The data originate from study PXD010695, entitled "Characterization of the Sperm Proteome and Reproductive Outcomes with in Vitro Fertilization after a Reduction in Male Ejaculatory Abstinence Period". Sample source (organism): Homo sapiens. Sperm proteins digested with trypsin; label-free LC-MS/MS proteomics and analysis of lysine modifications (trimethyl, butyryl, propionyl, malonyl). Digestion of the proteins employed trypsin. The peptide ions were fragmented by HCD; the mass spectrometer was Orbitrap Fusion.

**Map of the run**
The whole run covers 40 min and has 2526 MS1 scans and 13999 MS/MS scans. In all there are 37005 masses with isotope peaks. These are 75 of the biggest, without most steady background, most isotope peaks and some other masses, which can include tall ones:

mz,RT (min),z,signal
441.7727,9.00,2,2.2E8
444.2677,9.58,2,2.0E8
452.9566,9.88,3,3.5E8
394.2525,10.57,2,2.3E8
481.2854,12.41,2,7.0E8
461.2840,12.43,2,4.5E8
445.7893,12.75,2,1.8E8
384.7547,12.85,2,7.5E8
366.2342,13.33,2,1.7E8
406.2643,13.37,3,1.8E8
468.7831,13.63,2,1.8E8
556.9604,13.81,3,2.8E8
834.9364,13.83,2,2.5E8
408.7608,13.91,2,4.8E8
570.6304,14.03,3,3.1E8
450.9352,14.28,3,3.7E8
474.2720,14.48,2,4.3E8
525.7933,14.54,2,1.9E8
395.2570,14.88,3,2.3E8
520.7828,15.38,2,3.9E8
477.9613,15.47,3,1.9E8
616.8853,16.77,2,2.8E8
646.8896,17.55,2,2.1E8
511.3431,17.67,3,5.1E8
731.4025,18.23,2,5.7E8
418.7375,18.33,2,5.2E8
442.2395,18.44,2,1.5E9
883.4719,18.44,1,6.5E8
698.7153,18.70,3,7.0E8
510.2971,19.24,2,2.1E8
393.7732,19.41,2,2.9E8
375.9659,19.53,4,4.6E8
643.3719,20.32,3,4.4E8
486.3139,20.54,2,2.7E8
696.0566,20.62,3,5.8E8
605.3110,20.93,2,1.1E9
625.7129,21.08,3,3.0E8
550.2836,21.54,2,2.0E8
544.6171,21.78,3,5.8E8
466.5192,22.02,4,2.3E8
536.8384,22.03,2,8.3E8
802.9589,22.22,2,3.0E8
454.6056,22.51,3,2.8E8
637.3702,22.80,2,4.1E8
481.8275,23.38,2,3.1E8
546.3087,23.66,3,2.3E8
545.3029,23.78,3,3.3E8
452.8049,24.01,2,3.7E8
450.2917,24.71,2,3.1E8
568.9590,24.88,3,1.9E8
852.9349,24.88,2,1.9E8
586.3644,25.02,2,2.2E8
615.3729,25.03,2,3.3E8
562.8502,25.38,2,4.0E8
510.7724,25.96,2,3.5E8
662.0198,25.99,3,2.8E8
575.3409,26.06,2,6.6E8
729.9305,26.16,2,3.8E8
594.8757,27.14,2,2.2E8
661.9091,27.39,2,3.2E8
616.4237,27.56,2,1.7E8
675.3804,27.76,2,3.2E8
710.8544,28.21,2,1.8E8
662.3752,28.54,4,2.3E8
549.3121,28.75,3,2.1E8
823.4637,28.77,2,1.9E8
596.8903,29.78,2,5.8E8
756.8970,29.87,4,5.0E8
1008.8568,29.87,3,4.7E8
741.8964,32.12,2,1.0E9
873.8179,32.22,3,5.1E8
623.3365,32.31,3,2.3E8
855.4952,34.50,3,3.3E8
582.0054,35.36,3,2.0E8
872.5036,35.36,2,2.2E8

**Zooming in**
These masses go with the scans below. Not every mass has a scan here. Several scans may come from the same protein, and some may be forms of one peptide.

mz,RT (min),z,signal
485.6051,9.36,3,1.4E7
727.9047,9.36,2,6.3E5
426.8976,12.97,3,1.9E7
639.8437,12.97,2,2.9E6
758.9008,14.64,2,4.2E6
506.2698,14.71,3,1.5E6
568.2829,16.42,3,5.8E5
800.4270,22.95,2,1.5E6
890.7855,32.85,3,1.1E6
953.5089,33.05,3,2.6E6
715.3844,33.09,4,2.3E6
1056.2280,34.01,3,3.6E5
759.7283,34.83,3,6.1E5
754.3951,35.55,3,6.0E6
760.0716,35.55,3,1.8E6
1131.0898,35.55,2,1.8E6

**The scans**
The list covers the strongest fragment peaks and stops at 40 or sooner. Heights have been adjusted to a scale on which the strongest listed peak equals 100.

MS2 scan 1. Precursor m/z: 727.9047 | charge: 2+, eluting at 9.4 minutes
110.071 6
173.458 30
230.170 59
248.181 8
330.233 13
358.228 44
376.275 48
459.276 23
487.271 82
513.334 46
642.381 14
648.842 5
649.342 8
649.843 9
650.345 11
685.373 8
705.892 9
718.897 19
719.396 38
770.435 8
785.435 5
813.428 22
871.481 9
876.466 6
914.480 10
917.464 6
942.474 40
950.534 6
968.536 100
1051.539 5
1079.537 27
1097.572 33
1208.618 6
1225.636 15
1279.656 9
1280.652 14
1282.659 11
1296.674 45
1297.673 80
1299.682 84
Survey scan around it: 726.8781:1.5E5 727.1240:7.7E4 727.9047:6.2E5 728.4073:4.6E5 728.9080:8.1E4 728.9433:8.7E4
Labelled peaks: 110.071 (imm(H)) | 230.170 (cleaved tag) | 330.233 (a1) | 358.228 (b1) | 376.275 (y1) | 459.276 (a2) | 487.271 (b2) | 513.334 (y2) | 642.381 (y3) | 685.373 (b4) | 718.897 (p-H2O²⁺) | 719.396 (p-NH3²⁺) | 770.435 (y4) | 785.435 (a5) | 813.428 (b5) | 871.481 (y5) | 914.480 (a6) | 942.474 (b6) | 950.534 (y6-H2O) | 968.536 (y6) | 1051.539 (a7) | 1079.537 (b7) | 1097.572 (y7)
Sequence: [+229.1629]-QEPTQEHK[+229.1629]
Match confidence: 99%

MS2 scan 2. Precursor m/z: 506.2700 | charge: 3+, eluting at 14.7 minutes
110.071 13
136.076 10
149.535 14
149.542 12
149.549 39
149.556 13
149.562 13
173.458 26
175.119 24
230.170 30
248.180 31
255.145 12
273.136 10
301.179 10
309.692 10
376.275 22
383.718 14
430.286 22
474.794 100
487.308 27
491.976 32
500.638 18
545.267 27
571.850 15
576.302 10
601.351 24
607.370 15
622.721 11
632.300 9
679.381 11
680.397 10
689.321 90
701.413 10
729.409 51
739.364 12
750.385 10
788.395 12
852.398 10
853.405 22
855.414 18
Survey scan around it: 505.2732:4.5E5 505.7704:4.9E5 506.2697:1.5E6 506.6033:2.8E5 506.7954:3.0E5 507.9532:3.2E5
Labelled peaks: 175.119 (y1) | 230.170 (cleaved tag) | 273.136 (y5²⁺) | 430.286 (b2) | 487.308 (b3) | 545.267 (y5) | 601.351 (b4) | 632.300 (y6) | 689.321 (y7) | 701.413 (a5) | 729.409 (b5) | 788.395 (y8)
Sequence: [+229.1629]-SIGNQVGSPESGR
Match confidence: 99%

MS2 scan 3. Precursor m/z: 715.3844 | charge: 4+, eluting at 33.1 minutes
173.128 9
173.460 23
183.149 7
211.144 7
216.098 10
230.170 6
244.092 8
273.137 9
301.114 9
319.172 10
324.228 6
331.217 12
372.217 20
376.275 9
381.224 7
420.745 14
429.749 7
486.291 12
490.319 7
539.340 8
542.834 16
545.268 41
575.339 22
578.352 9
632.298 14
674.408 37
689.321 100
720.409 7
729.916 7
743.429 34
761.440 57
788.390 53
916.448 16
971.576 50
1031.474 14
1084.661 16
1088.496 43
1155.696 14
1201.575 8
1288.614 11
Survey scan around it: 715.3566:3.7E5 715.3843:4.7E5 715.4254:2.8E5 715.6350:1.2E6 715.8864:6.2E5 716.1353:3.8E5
Relative to scan 2, this peptide measures about 1341.72 Da heavier. The peaks in common include that scan's y5, y5²⁺, y6, y7 and y8.
Labelled peaks: 183.149 (internal PL-CO) | 211.144 (internal PL) | 216.098 (y4-NH3²⁺) | 230.170 (cleaved tag) | 244.092 (internal N[+0.9840]Q) | 273.137 (y5²⁺) | 301.114 (internal GN[+0.9840]Q) | 319.172 (y3) | 324.228 (internal PLL) | 331.217 (b1) | 545.268 (y5) | 575.339 (b3) | 632.298 (y6) | 674.408 (b4) | 689.321 (y7) | 743.429 (b5-H2O) | 761.440 (b5) | 788.390 (y8) | 916.448 (y9) | 971.576 (b7) | 1031.474 (y10) | 1084.661 (b8) | 1088.496 (y11) | 1155.696 (b9) | 1201.575 (y12) | 1288.614 (y13)
Sequence: [+229.1629]-TPFVSPLLASQSLSIGN[+0.9840]QVGSPESGR
Match confidence: 98%

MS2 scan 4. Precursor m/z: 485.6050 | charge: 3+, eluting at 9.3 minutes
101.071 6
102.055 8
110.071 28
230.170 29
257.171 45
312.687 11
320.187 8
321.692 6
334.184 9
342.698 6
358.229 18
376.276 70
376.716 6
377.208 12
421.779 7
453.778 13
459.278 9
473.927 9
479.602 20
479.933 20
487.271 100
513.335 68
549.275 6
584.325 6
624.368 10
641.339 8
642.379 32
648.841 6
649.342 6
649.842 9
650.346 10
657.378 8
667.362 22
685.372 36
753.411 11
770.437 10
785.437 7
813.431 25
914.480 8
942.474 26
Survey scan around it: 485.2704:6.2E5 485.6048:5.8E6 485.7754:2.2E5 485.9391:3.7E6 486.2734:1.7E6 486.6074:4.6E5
The same neutral mass as scan 1, in a different charge state and at about the same time. Recurring here: scan 1's b2, b4, b5, b6, y1, y2, y3 and y4.
Labelled peaks: 101.071 (imm(Q)) | 102.055 (imm(E)) | 110.071 (imm(H)) | 230.170 (cleaved tag) | 257.171 (y2²⁺) | 312.687 (y3-H2O²⁺) | 321.692 (y3²⁺) | 358.229 (b1) | 376.276 (y1) | 376.716 (y4-H2O²⁺) | 377.208 (y4-NH3²⁺) | 459.278 (a2) | 479.602 (p-H2O³⁺) | 479.933 (p-NH3³⁺) | 487.271 (b2) | 513.335 (y2) | 584.325 (b3) | 624.368 (y3-H2O) | 642.379 (y3) | 657.378 (a4) | 667.362 (b4-H2O) | 685.372 (b4) | 753.411 (y4-NH3) | 770.437 (y4) | 785.437 (a5) | 813.431 (b5) | 914.480 (a6) | 942.474 (b6)
Sequence: [+229.1629]-QEPTQEHK[+229.1629]
Match confidence: 99%

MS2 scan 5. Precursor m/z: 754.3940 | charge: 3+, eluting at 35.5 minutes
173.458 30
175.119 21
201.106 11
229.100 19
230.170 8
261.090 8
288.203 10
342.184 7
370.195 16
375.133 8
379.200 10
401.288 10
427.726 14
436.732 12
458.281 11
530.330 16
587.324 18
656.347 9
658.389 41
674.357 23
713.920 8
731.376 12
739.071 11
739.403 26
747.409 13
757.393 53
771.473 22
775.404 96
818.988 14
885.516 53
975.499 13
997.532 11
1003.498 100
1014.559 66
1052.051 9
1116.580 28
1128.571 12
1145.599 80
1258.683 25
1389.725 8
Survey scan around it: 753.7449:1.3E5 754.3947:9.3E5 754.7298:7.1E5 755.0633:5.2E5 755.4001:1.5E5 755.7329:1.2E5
Labelled peaks: 175.119 (y1) | 201.106 (internal PM-CO) | 229.100 (internal PM) | 230.170 (cleaved tag) | 261.090 (internal ME) | 288.203 (y2) | 342.184 (internal PMI) | 375.133 (internal MEN) | 401.288 (y3) | 458.281 (b2) | 530.330 (y4) | 587.324 (b3) | 656.347 (b4-H2O) | 658.389 (y5) | 674.357 (b4) | 747.409 (a5) | 757.393 (b5-H2O) | 771.473 (y6) | 775.404 (b5) | 885.516 (y7) | 975.499 (a7) | 997.532 (y8-NH3) | 1003.498 (b7) | 1014.559 (y8) | 1116.580 (b8) | 1128.571 (y9-NH3) | 1145.599 (y9) | 1258.683 (y10) | 1389.725 (y11)
Sequence: [+229.1629]-EVESTPMIMENIQELIR
Match confidence: 99%

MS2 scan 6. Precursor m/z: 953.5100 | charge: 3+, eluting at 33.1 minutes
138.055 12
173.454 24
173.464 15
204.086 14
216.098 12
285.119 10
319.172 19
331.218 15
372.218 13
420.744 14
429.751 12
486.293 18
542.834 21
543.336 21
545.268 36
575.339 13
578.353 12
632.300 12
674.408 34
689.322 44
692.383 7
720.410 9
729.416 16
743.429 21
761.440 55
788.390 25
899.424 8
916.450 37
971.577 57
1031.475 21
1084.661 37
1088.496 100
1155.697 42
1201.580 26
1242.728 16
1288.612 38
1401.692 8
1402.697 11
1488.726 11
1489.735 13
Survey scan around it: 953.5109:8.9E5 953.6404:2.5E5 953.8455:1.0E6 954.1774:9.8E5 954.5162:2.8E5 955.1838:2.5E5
The same neutral mass as scan 3, in a different charge state and at about the same time. The peaks in common include that scan's y6, y7, y8, y9, y10, y11, y12 and y13.
Labelled peaks: 216.098 (y4-NH3²⁺) | 319.172 (y3) | 331.218 (b1) | 545.268 (y5) | 575.339 (b3) | 632.300 (y6) | 674.408 (b4) | 689.322 (y7) | 743.429 (b5-H2O) | 761.440 (b5) | 788.390 (y8) | 899.424 (y9-NH3) | 916.450 (y9) | 971.577 (b7) | 1031.475 (y10) | 1084.661 (b8) | 1088.496 (y11) | 1155.697 (b9) | 1201.580 (y12) | 1242.728 (b10) | 1288.612 (y13) | 1401.692 (y14) | 1402.697 (y14+i) | 1488.726 (y15) | 1489.735 (y15+i)
Sequence: [+229.1629]-TPFVSPLLASQSLSIGN[+0.9840]QVGSPESGR
Match confidence: 99%

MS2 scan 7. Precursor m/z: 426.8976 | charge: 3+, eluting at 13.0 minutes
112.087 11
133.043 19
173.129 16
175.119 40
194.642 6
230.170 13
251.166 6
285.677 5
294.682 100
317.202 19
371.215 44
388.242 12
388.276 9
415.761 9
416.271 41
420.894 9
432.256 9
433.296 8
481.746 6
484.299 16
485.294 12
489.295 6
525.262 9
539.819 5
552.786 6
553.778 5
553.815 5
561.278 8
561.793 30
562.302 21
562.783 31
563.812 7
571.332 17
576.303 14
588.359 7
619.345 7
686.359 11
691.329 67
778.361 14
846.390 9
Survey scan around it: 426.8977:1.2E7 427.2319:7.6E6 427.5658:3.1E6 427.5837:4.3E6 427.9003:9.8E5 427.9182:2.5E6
Labelled peaks: 112.087 (imm(R-NH3)) | 133.043 (imm(C(cam))) | 175.119 (y1) | 230.170 (cleaved tag) | 251.166 (y4²⁺) | 285.677 (y5-H2O²⁺) | 294.682 (y5²⁺) | 317.202 (b1) | 371.215 (y3-NH3) | 388.242 (y3) | 388.276 (a2) | 416.271 (b2) | 420.894 (p-H2O³⁺) | 481.746 (y8²⁺) | 484.299 (y4-NH3) | 552.786 (b8²⁺) | 571.332 (y5-NH3) | 576.303 (b3) | 588.359 (y5) | 686.359 (y6-NH3) | 691.329 (b4) | 778.361 (b5) | 846.390 (y7-NH3)
Sequence: [+229.1629]-SVC[+57.0215]DSLGRR
Match confidence: 99%

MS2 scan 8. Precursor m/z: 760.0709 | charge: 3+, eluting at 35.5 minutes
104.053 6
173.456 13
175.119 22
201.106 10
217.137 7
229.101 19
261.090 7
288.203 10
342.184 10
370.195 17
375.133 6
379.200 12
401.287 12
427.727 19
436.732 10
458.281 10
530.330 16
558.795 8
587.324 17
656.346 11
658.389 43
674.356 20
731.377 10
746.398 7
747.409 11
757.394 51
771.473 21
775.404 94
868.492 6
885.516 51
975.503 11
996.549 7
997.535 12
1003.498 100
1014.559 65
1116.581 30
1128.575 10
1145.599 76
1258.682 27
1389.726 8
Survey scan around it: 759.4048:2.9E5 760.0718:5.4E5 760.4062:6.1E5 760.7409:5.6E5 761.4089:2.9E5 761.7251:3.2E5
Labelled peaks: 104.053 (imm(M)) | 175.119 (y1) | 261.090 (internal ME) | 288.203 (y2) | 375.133 (internal MEN) | 401.287 (y3) | 458.281 (b2) | 530.330 (y4) | 587.324 (b3) | 656.346 (b4-H2O) | 658.389 (y5) | 674.356 (b4) | 747.409 (a5) | 757.394 (b5-H2O) | 771.473 (y6) | 775.404 (b5) | 868.492 (y7-NH3) | 885.516 (y7) | 996.549 (y8-H2O) | 997.535 (y8-NH3) | 1014.559 (y8) | 1128.575 (y9-NH3) | 1145.599 (y9) | 1258.682 (y10)
Sequence: [+229.1629]-EVESTPM[+15.9949]IMENIQELIR with an M+1 precursor
Match confidence: 75%
Other candidates: [+229.1629]-EVESTPMIM[+15.9949]ENIQELIR with an M+1 precursor (10%)
Localization is not certain.

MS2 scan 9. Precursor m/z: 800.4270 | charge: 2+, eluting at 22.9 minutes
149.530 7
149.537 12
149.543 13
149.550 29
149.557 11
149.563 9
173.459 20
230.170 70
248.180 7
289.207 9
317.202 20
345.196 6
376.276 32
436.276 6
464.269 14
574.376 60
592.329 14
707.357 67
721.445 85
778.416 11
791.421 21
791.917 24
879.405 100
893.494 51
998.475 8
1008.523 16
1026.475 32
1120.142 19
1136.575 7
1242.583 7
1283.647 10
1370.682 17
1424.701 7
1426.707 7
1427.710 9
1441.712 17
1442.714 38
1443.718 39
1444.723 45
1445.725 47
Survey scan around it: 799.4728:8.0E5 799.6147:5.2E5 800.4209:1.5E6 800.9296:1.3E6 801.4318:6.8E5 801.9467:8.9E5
Labelled peaks: 230.170 (cleaved tag) | 289.207 (a1) | 317.202 (b1) | 376.276 (y1) | 436.276 (a2) | 464.269 (b2) | 574.376 (y3) | 592.329 (b3) | 707.357 (b4) | 721.445 (y4) | 791.421 (p-H2O²⁺) | 791.917 (p-NH3²⁺) | 879.405 (b6) | 893.494 (y6) | 998.475 (a7) | 1008.523 (y7) | 1026.475 (b7) | 1136.575 (y8) | 1283.647 (y9)
Sequence: [+229.1629]-SFQDGDFPTK[+229.1629]
Match confidence: 99%

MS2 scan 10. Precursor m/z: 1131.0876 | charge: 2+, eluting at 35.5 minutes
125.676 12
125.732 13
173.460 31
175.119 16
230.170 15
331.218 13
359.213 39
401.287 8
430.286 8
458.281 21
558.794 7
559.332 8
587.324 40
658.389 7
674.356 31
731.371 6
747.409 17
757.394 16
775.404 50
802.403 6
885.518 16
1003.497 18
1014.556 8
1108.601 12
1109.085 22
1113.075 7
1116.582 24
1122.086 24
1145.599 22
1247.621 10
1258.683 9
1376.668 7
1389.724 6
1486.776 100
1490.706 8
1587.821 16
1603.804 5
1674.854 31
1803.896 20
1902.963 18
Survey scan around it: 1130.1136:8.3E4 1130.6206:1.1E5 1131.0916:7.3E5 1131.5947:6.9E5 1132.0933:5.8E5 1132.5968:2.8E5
The same neutral mass as scan 5, in a different charge state and at about the same time. The peaks in common include scan 5's y1, y3, y5, y7, y8, y9, y10 and y11.
Labelled peaks: 175.119 (y1) | 230.170 (cleaved tag) | 331.218 (a1) | 359.213 (b1) | 401.287 (y3) | 430.286 (a2) | 458.281 (b2) | 559.332 (a3) | 587.324 (b3) | 658.389 (y5) | 674.356 (b4) | 747.409 (a5) | 757.394 (b5-H2O) | 775.404 (b5) | 885.518 (y7) | 1003.497 (b7) | 1014.556 (y8) | 1116.582 (b8) | 1122.086 (p-H2O²⁺) | 1145.599 (y9) | 1247.621 (b9) | 1258.683 (y10) | 1376.668 (b10) | 1389.724 (y11) | 1486.776 (y12) | 1490.706 (b11) | 1587.821 (y13) | 1603.804 (b12) | 1674.854 (y14) | 1803.896 (y15) | 1902.963 (y16)
Sequence: [+229.1629]-EVESTPMIMENIQELIR
Match confidence: 99%

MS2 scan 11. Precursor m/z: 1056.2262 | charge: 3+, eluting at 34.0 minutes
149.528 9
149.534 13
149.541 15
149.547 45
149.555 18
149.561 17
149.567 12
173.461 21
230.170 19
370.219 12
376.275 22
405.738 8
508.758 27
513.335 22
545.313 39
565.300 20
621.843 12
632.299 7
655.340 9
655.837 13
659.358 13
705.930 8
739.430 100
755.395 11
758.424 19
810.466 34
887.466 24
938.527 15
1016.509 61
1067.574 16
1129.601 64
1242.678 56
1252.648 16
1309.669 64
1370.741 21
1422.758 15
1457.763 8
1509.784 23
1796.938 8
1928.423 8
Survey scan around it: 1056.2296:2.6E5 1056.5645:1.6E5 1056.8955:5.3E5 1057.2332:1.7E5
Labelled peaks: 230.170 (cleaved tag) | 370.219 (y4²⁺) | 376.275 (y1) | 405.738 (y5²⁺) | 513.335 (y2) | 545.313 (b3) | 655.340 (y10²⁺) | 655.837 (y10²⁺+i) | 659.358 (b4) | 739.430 (y4) | 755.395 (y12²⁺) | 758.424 (b5) | 810.466 (y5) | 887.466 (b6) | 938.527 (y6) | 1016.509 (b7) | 1067.574 (y7) | 1129.601 (b8) | 1242.678 (b9) | 1252.648 (y9) | 1309.669 (y10) | 1370.741 (b10) | 1422.758 (y11) | 1457.763 (b11) | 1509.784 (y12) | 1796.938 (y15)
Sequence: [+229.1629]-LSN[+0.9840]NVEELLQSSLSLGGQEQAPEHK[+229.1629]
Match confidence: 95%

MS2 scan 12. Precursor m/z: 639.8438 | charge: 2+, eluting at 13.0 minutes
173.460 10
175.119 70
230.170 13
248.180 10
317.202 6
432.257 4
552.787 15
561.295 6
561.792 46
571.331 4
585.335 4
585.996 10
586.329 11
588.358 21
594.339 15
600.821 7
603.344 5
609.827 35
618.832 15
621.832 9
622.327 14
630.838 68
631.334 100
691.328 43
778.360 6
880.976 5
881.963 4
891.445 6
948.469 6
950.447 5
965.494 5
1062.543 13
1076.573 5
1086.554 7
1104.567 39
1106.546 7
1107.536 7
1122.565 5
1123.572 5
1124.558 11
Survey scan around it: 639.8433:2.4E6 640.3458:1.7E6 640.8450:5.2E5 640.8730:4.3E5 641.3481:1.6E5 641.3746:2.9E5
The same neutral mass as scan 7, at another charge and at about the same time. The peaks in common include scan 7's b1, b4, b5, b8²⁺, y1 and y5.
Labelled peaks: 175.119 (y1) | 230.170 (cleaved tag) | 317.202 (b1) | 552.787 (b8²⁺) | 571.331 (y5-NH3) | 588.358 (y5) | 630.838 (p-H2O²⁺) | 631.334 (p-NH3²⁺) | 691.328 (b4) | 778.360 (b5) | 891.445 (b6) | 948.469 (b7) | 1076.573 (a8) | 1086.554 (b8-H2O) | 1104.567 (b8)
Sequence: [+229.1629]-SVC[+57.0215]DSLGRR
Match confidence: 99%

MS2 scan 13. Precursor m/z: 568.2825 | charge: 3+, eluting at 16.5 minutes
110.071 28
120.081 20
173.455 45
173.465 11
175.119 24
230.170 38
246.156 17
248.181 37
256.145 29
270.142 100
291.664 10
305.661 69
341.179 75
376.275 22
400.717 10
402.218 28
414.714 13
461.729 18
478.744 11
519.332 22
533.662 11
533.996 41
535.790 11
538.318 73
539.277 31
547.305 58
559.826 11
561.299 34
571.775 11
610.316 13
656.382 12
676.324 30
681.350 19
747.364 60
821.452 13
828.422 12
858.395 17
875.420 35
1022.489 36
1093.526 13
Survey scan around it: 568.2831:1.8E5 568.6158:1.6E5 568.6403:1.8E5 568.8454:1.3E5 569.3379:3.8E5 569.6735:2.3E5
Labelled peaks: 110.071 (imm(H)) | 120.081 (imm(F)) | 175.119 (y1) | 230.170 (cleaved tag) | 246.156 (y2) | 270.142 (b3²⁺) | 305.661 (b4²⁺) | 341.179 (b5²⁺) | 402.218 (b2) | 414.714 (b6²⁺) | 478.744 (b7²⁺) | 539.277 (b3) | 561.299 (y5) | 571.775 (b9²⁺) | 610.316 (b4) | 676.324 (y6) | 681.350 (b5) | 747.364 (y7) | 828.422 (b6) | 858.395 (y8-NH3) | 875.420 (y8) | 1022.489 (y9) | 1093.526 (y10)
Sequence: [+229.1629]-GN[+0.9840]HAAFQADVSEAR
Match confidence: 98%

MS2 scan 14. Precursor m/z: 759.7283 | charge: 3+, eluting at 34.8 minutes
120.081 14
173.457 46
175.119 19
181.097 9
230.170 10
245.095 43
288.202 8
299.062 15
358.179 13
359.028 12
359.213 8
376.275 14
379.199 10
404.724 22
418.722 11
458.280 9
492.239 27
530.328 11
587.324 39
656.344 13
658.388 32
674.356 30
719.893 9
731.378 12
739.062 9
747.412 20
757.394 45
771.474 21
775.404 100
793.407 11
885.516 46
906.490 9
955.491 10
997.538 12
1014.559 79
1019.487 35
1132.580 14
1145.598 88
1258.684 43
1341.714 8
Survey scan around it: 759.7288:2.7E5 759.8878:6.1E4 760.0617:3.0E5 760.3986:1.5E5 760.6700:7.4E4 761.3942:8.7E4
Against scan 10, the neutral mass is about 16.00 Da heavier. Recurring here: scan 10's b4, b5, y1, y5, y7, y8, y9 and y10. Moved by the same mass: scan 10's b7 to 1019.487, b8 to 1132.580.
Labelled peaks: 175.119 (y1) | 230.170 (cleaved tag) | 245.095 (internal PM[+15.9949]) | 288.202 (y2) | 358.179 (internal PM[+15.9949]I) | 359.213 (b1) | 458.280 (b2) | 530.328 (y4) | 587.324 (b3) | 656.344 (b4-H2O) | 658.388 (y5) | 674.356 (b4) | 747.412 (a5) | 757.394 (b5-H2O) | 771.474 (y6) | 775.404 (b5) | 793.407 (y13-H2O²⁺) | 885.516 (y7) | 955.491 (b7-CH4SO) | 997.538 (y8-NH3) | 1014.559 (y8) | 1019.487 (b7) | 1132.580 (b8) | 1145.598 (y9) | 1258.684 (y10) | 1341.714 (y11-CH4SO)
Sequence: [+229.1629]-EVESTPM[+15.9949]IMENIQELIR
Match confidence: 99%

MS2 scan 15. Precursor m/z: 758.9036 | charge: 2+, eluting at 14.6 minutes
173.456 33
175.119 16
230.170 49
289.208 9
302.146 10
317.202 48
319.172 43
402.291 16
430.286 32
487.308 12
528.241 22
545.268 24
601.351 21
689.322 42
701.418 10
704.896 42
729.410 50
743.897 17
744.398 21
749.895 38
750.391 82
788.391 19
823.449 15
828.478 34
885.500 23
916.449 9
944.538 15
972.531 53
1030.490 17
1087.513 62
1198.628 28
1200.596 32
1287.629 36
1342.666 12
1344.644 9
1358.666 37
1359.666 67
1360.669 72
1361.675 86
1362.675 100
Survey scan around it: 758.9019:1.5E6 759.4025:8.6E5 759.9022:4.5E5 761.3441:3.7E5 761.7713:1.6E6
The same neutral mass as scan 2, at another charge and at about the same time. Recurring here: that scan's b2, b3, b4, b5, y1, y5, y7 and y8.
Labelled peaks: 175.119 (y1) | 230.170 (cleaved tag) | 289.208 (a1) | 302.146 (y3-NH3) | 317.202 (b1) | 319.172 (y3) | 402.291 (a2) | 430.286 (b2) | 487.308 (b3) | 528.241 (y5-NH3) | 545.268 (y5) | 601.351 (b4) | 689.322 (y7) | 701.418 (a5) | 729.410 (b5) | 749.895 (p-H2O²⁺) | 750.391 (p-NH3²⁺) | 788.391 (y8) | 828.478 (b6) | 885.500 (b7) | 916.449 (y9) | 944.538 (a8) | 972.531 (b8) | 1030.490 (y10) | 1087.513 (y11) | 1198.628 (b10) | 1200.596 (y12)
Sequence: [+229.1629]-SIGNQVGSPESGR
Match confidence: 99%

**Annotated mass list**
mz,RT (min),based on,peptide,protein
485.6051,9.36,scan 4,[+229.1629]-QEPTQEHK[+229.1629],ACRBP
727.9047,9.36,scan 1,[+229.1629]-QEPTQEHK[+229.1629],ACRBP
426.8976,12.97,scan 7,[+229.1629]-SVC[+57.0215]DSLGRR,ACRBP
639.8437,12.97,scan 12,[+229.1629]-SVC[+57.0215]DSLGRR,ACRBP
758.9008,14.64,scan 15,[+229.1629]-SIGNQVGSPESGR,ACRBP
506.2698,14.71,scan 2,[+229.1629]-SIGNQVGSPESGR,ACRBP
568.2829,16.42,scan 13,[+229.1629]-GN[+0.9840]HAAFQADVSEAR,HSD17B8
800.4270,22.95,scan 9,[+229.1629]-SFQDGDFPTK[+229.1629],ACRBP
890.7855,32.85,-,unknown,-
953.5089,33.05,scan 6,[+229.1629]-TPFVSPLLASQSLSIGN[+0.9840]QVGSPESGR,ACRBP
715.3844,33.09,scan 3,[+229.1629]-TPFVSPLLASQSLSIGN[+0.9840]QVGSPESGR,ACRBP
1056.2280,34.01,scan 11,[+229.1629]-LSN[+0.9840]NVEELLQSSLSLGGQEQAPEHK[+229.1629],ACRBP
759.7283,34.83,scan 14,[+229.1629]-EVESTPM[+15.9949]IMENIQELIR,ACRBP
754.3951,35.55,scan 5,[+229.1629]-EVESTPMIMENIQELIR,ACRBP
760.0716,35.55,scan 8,[+229.1629]-EVESTPM[+15.9949]IMENIQELIR with an M+1 precursor (site uncertain),ACRBP
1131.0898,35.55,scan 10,[+229.1629]-EVESTPMIMENIQELIR,ACRBP

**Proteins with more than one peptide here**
- Scans 1, 2, 3, 4, 5, 6, 7, 8, 9, 10, 11, 12, 14 and 15: 7 peptides of Acrosin-binding protein (ACRBP, Q8NEB7). These scans cover residues 172-196, 205-212, 274-290, 359-367, 402-427 and 466-475 of its 543 residues.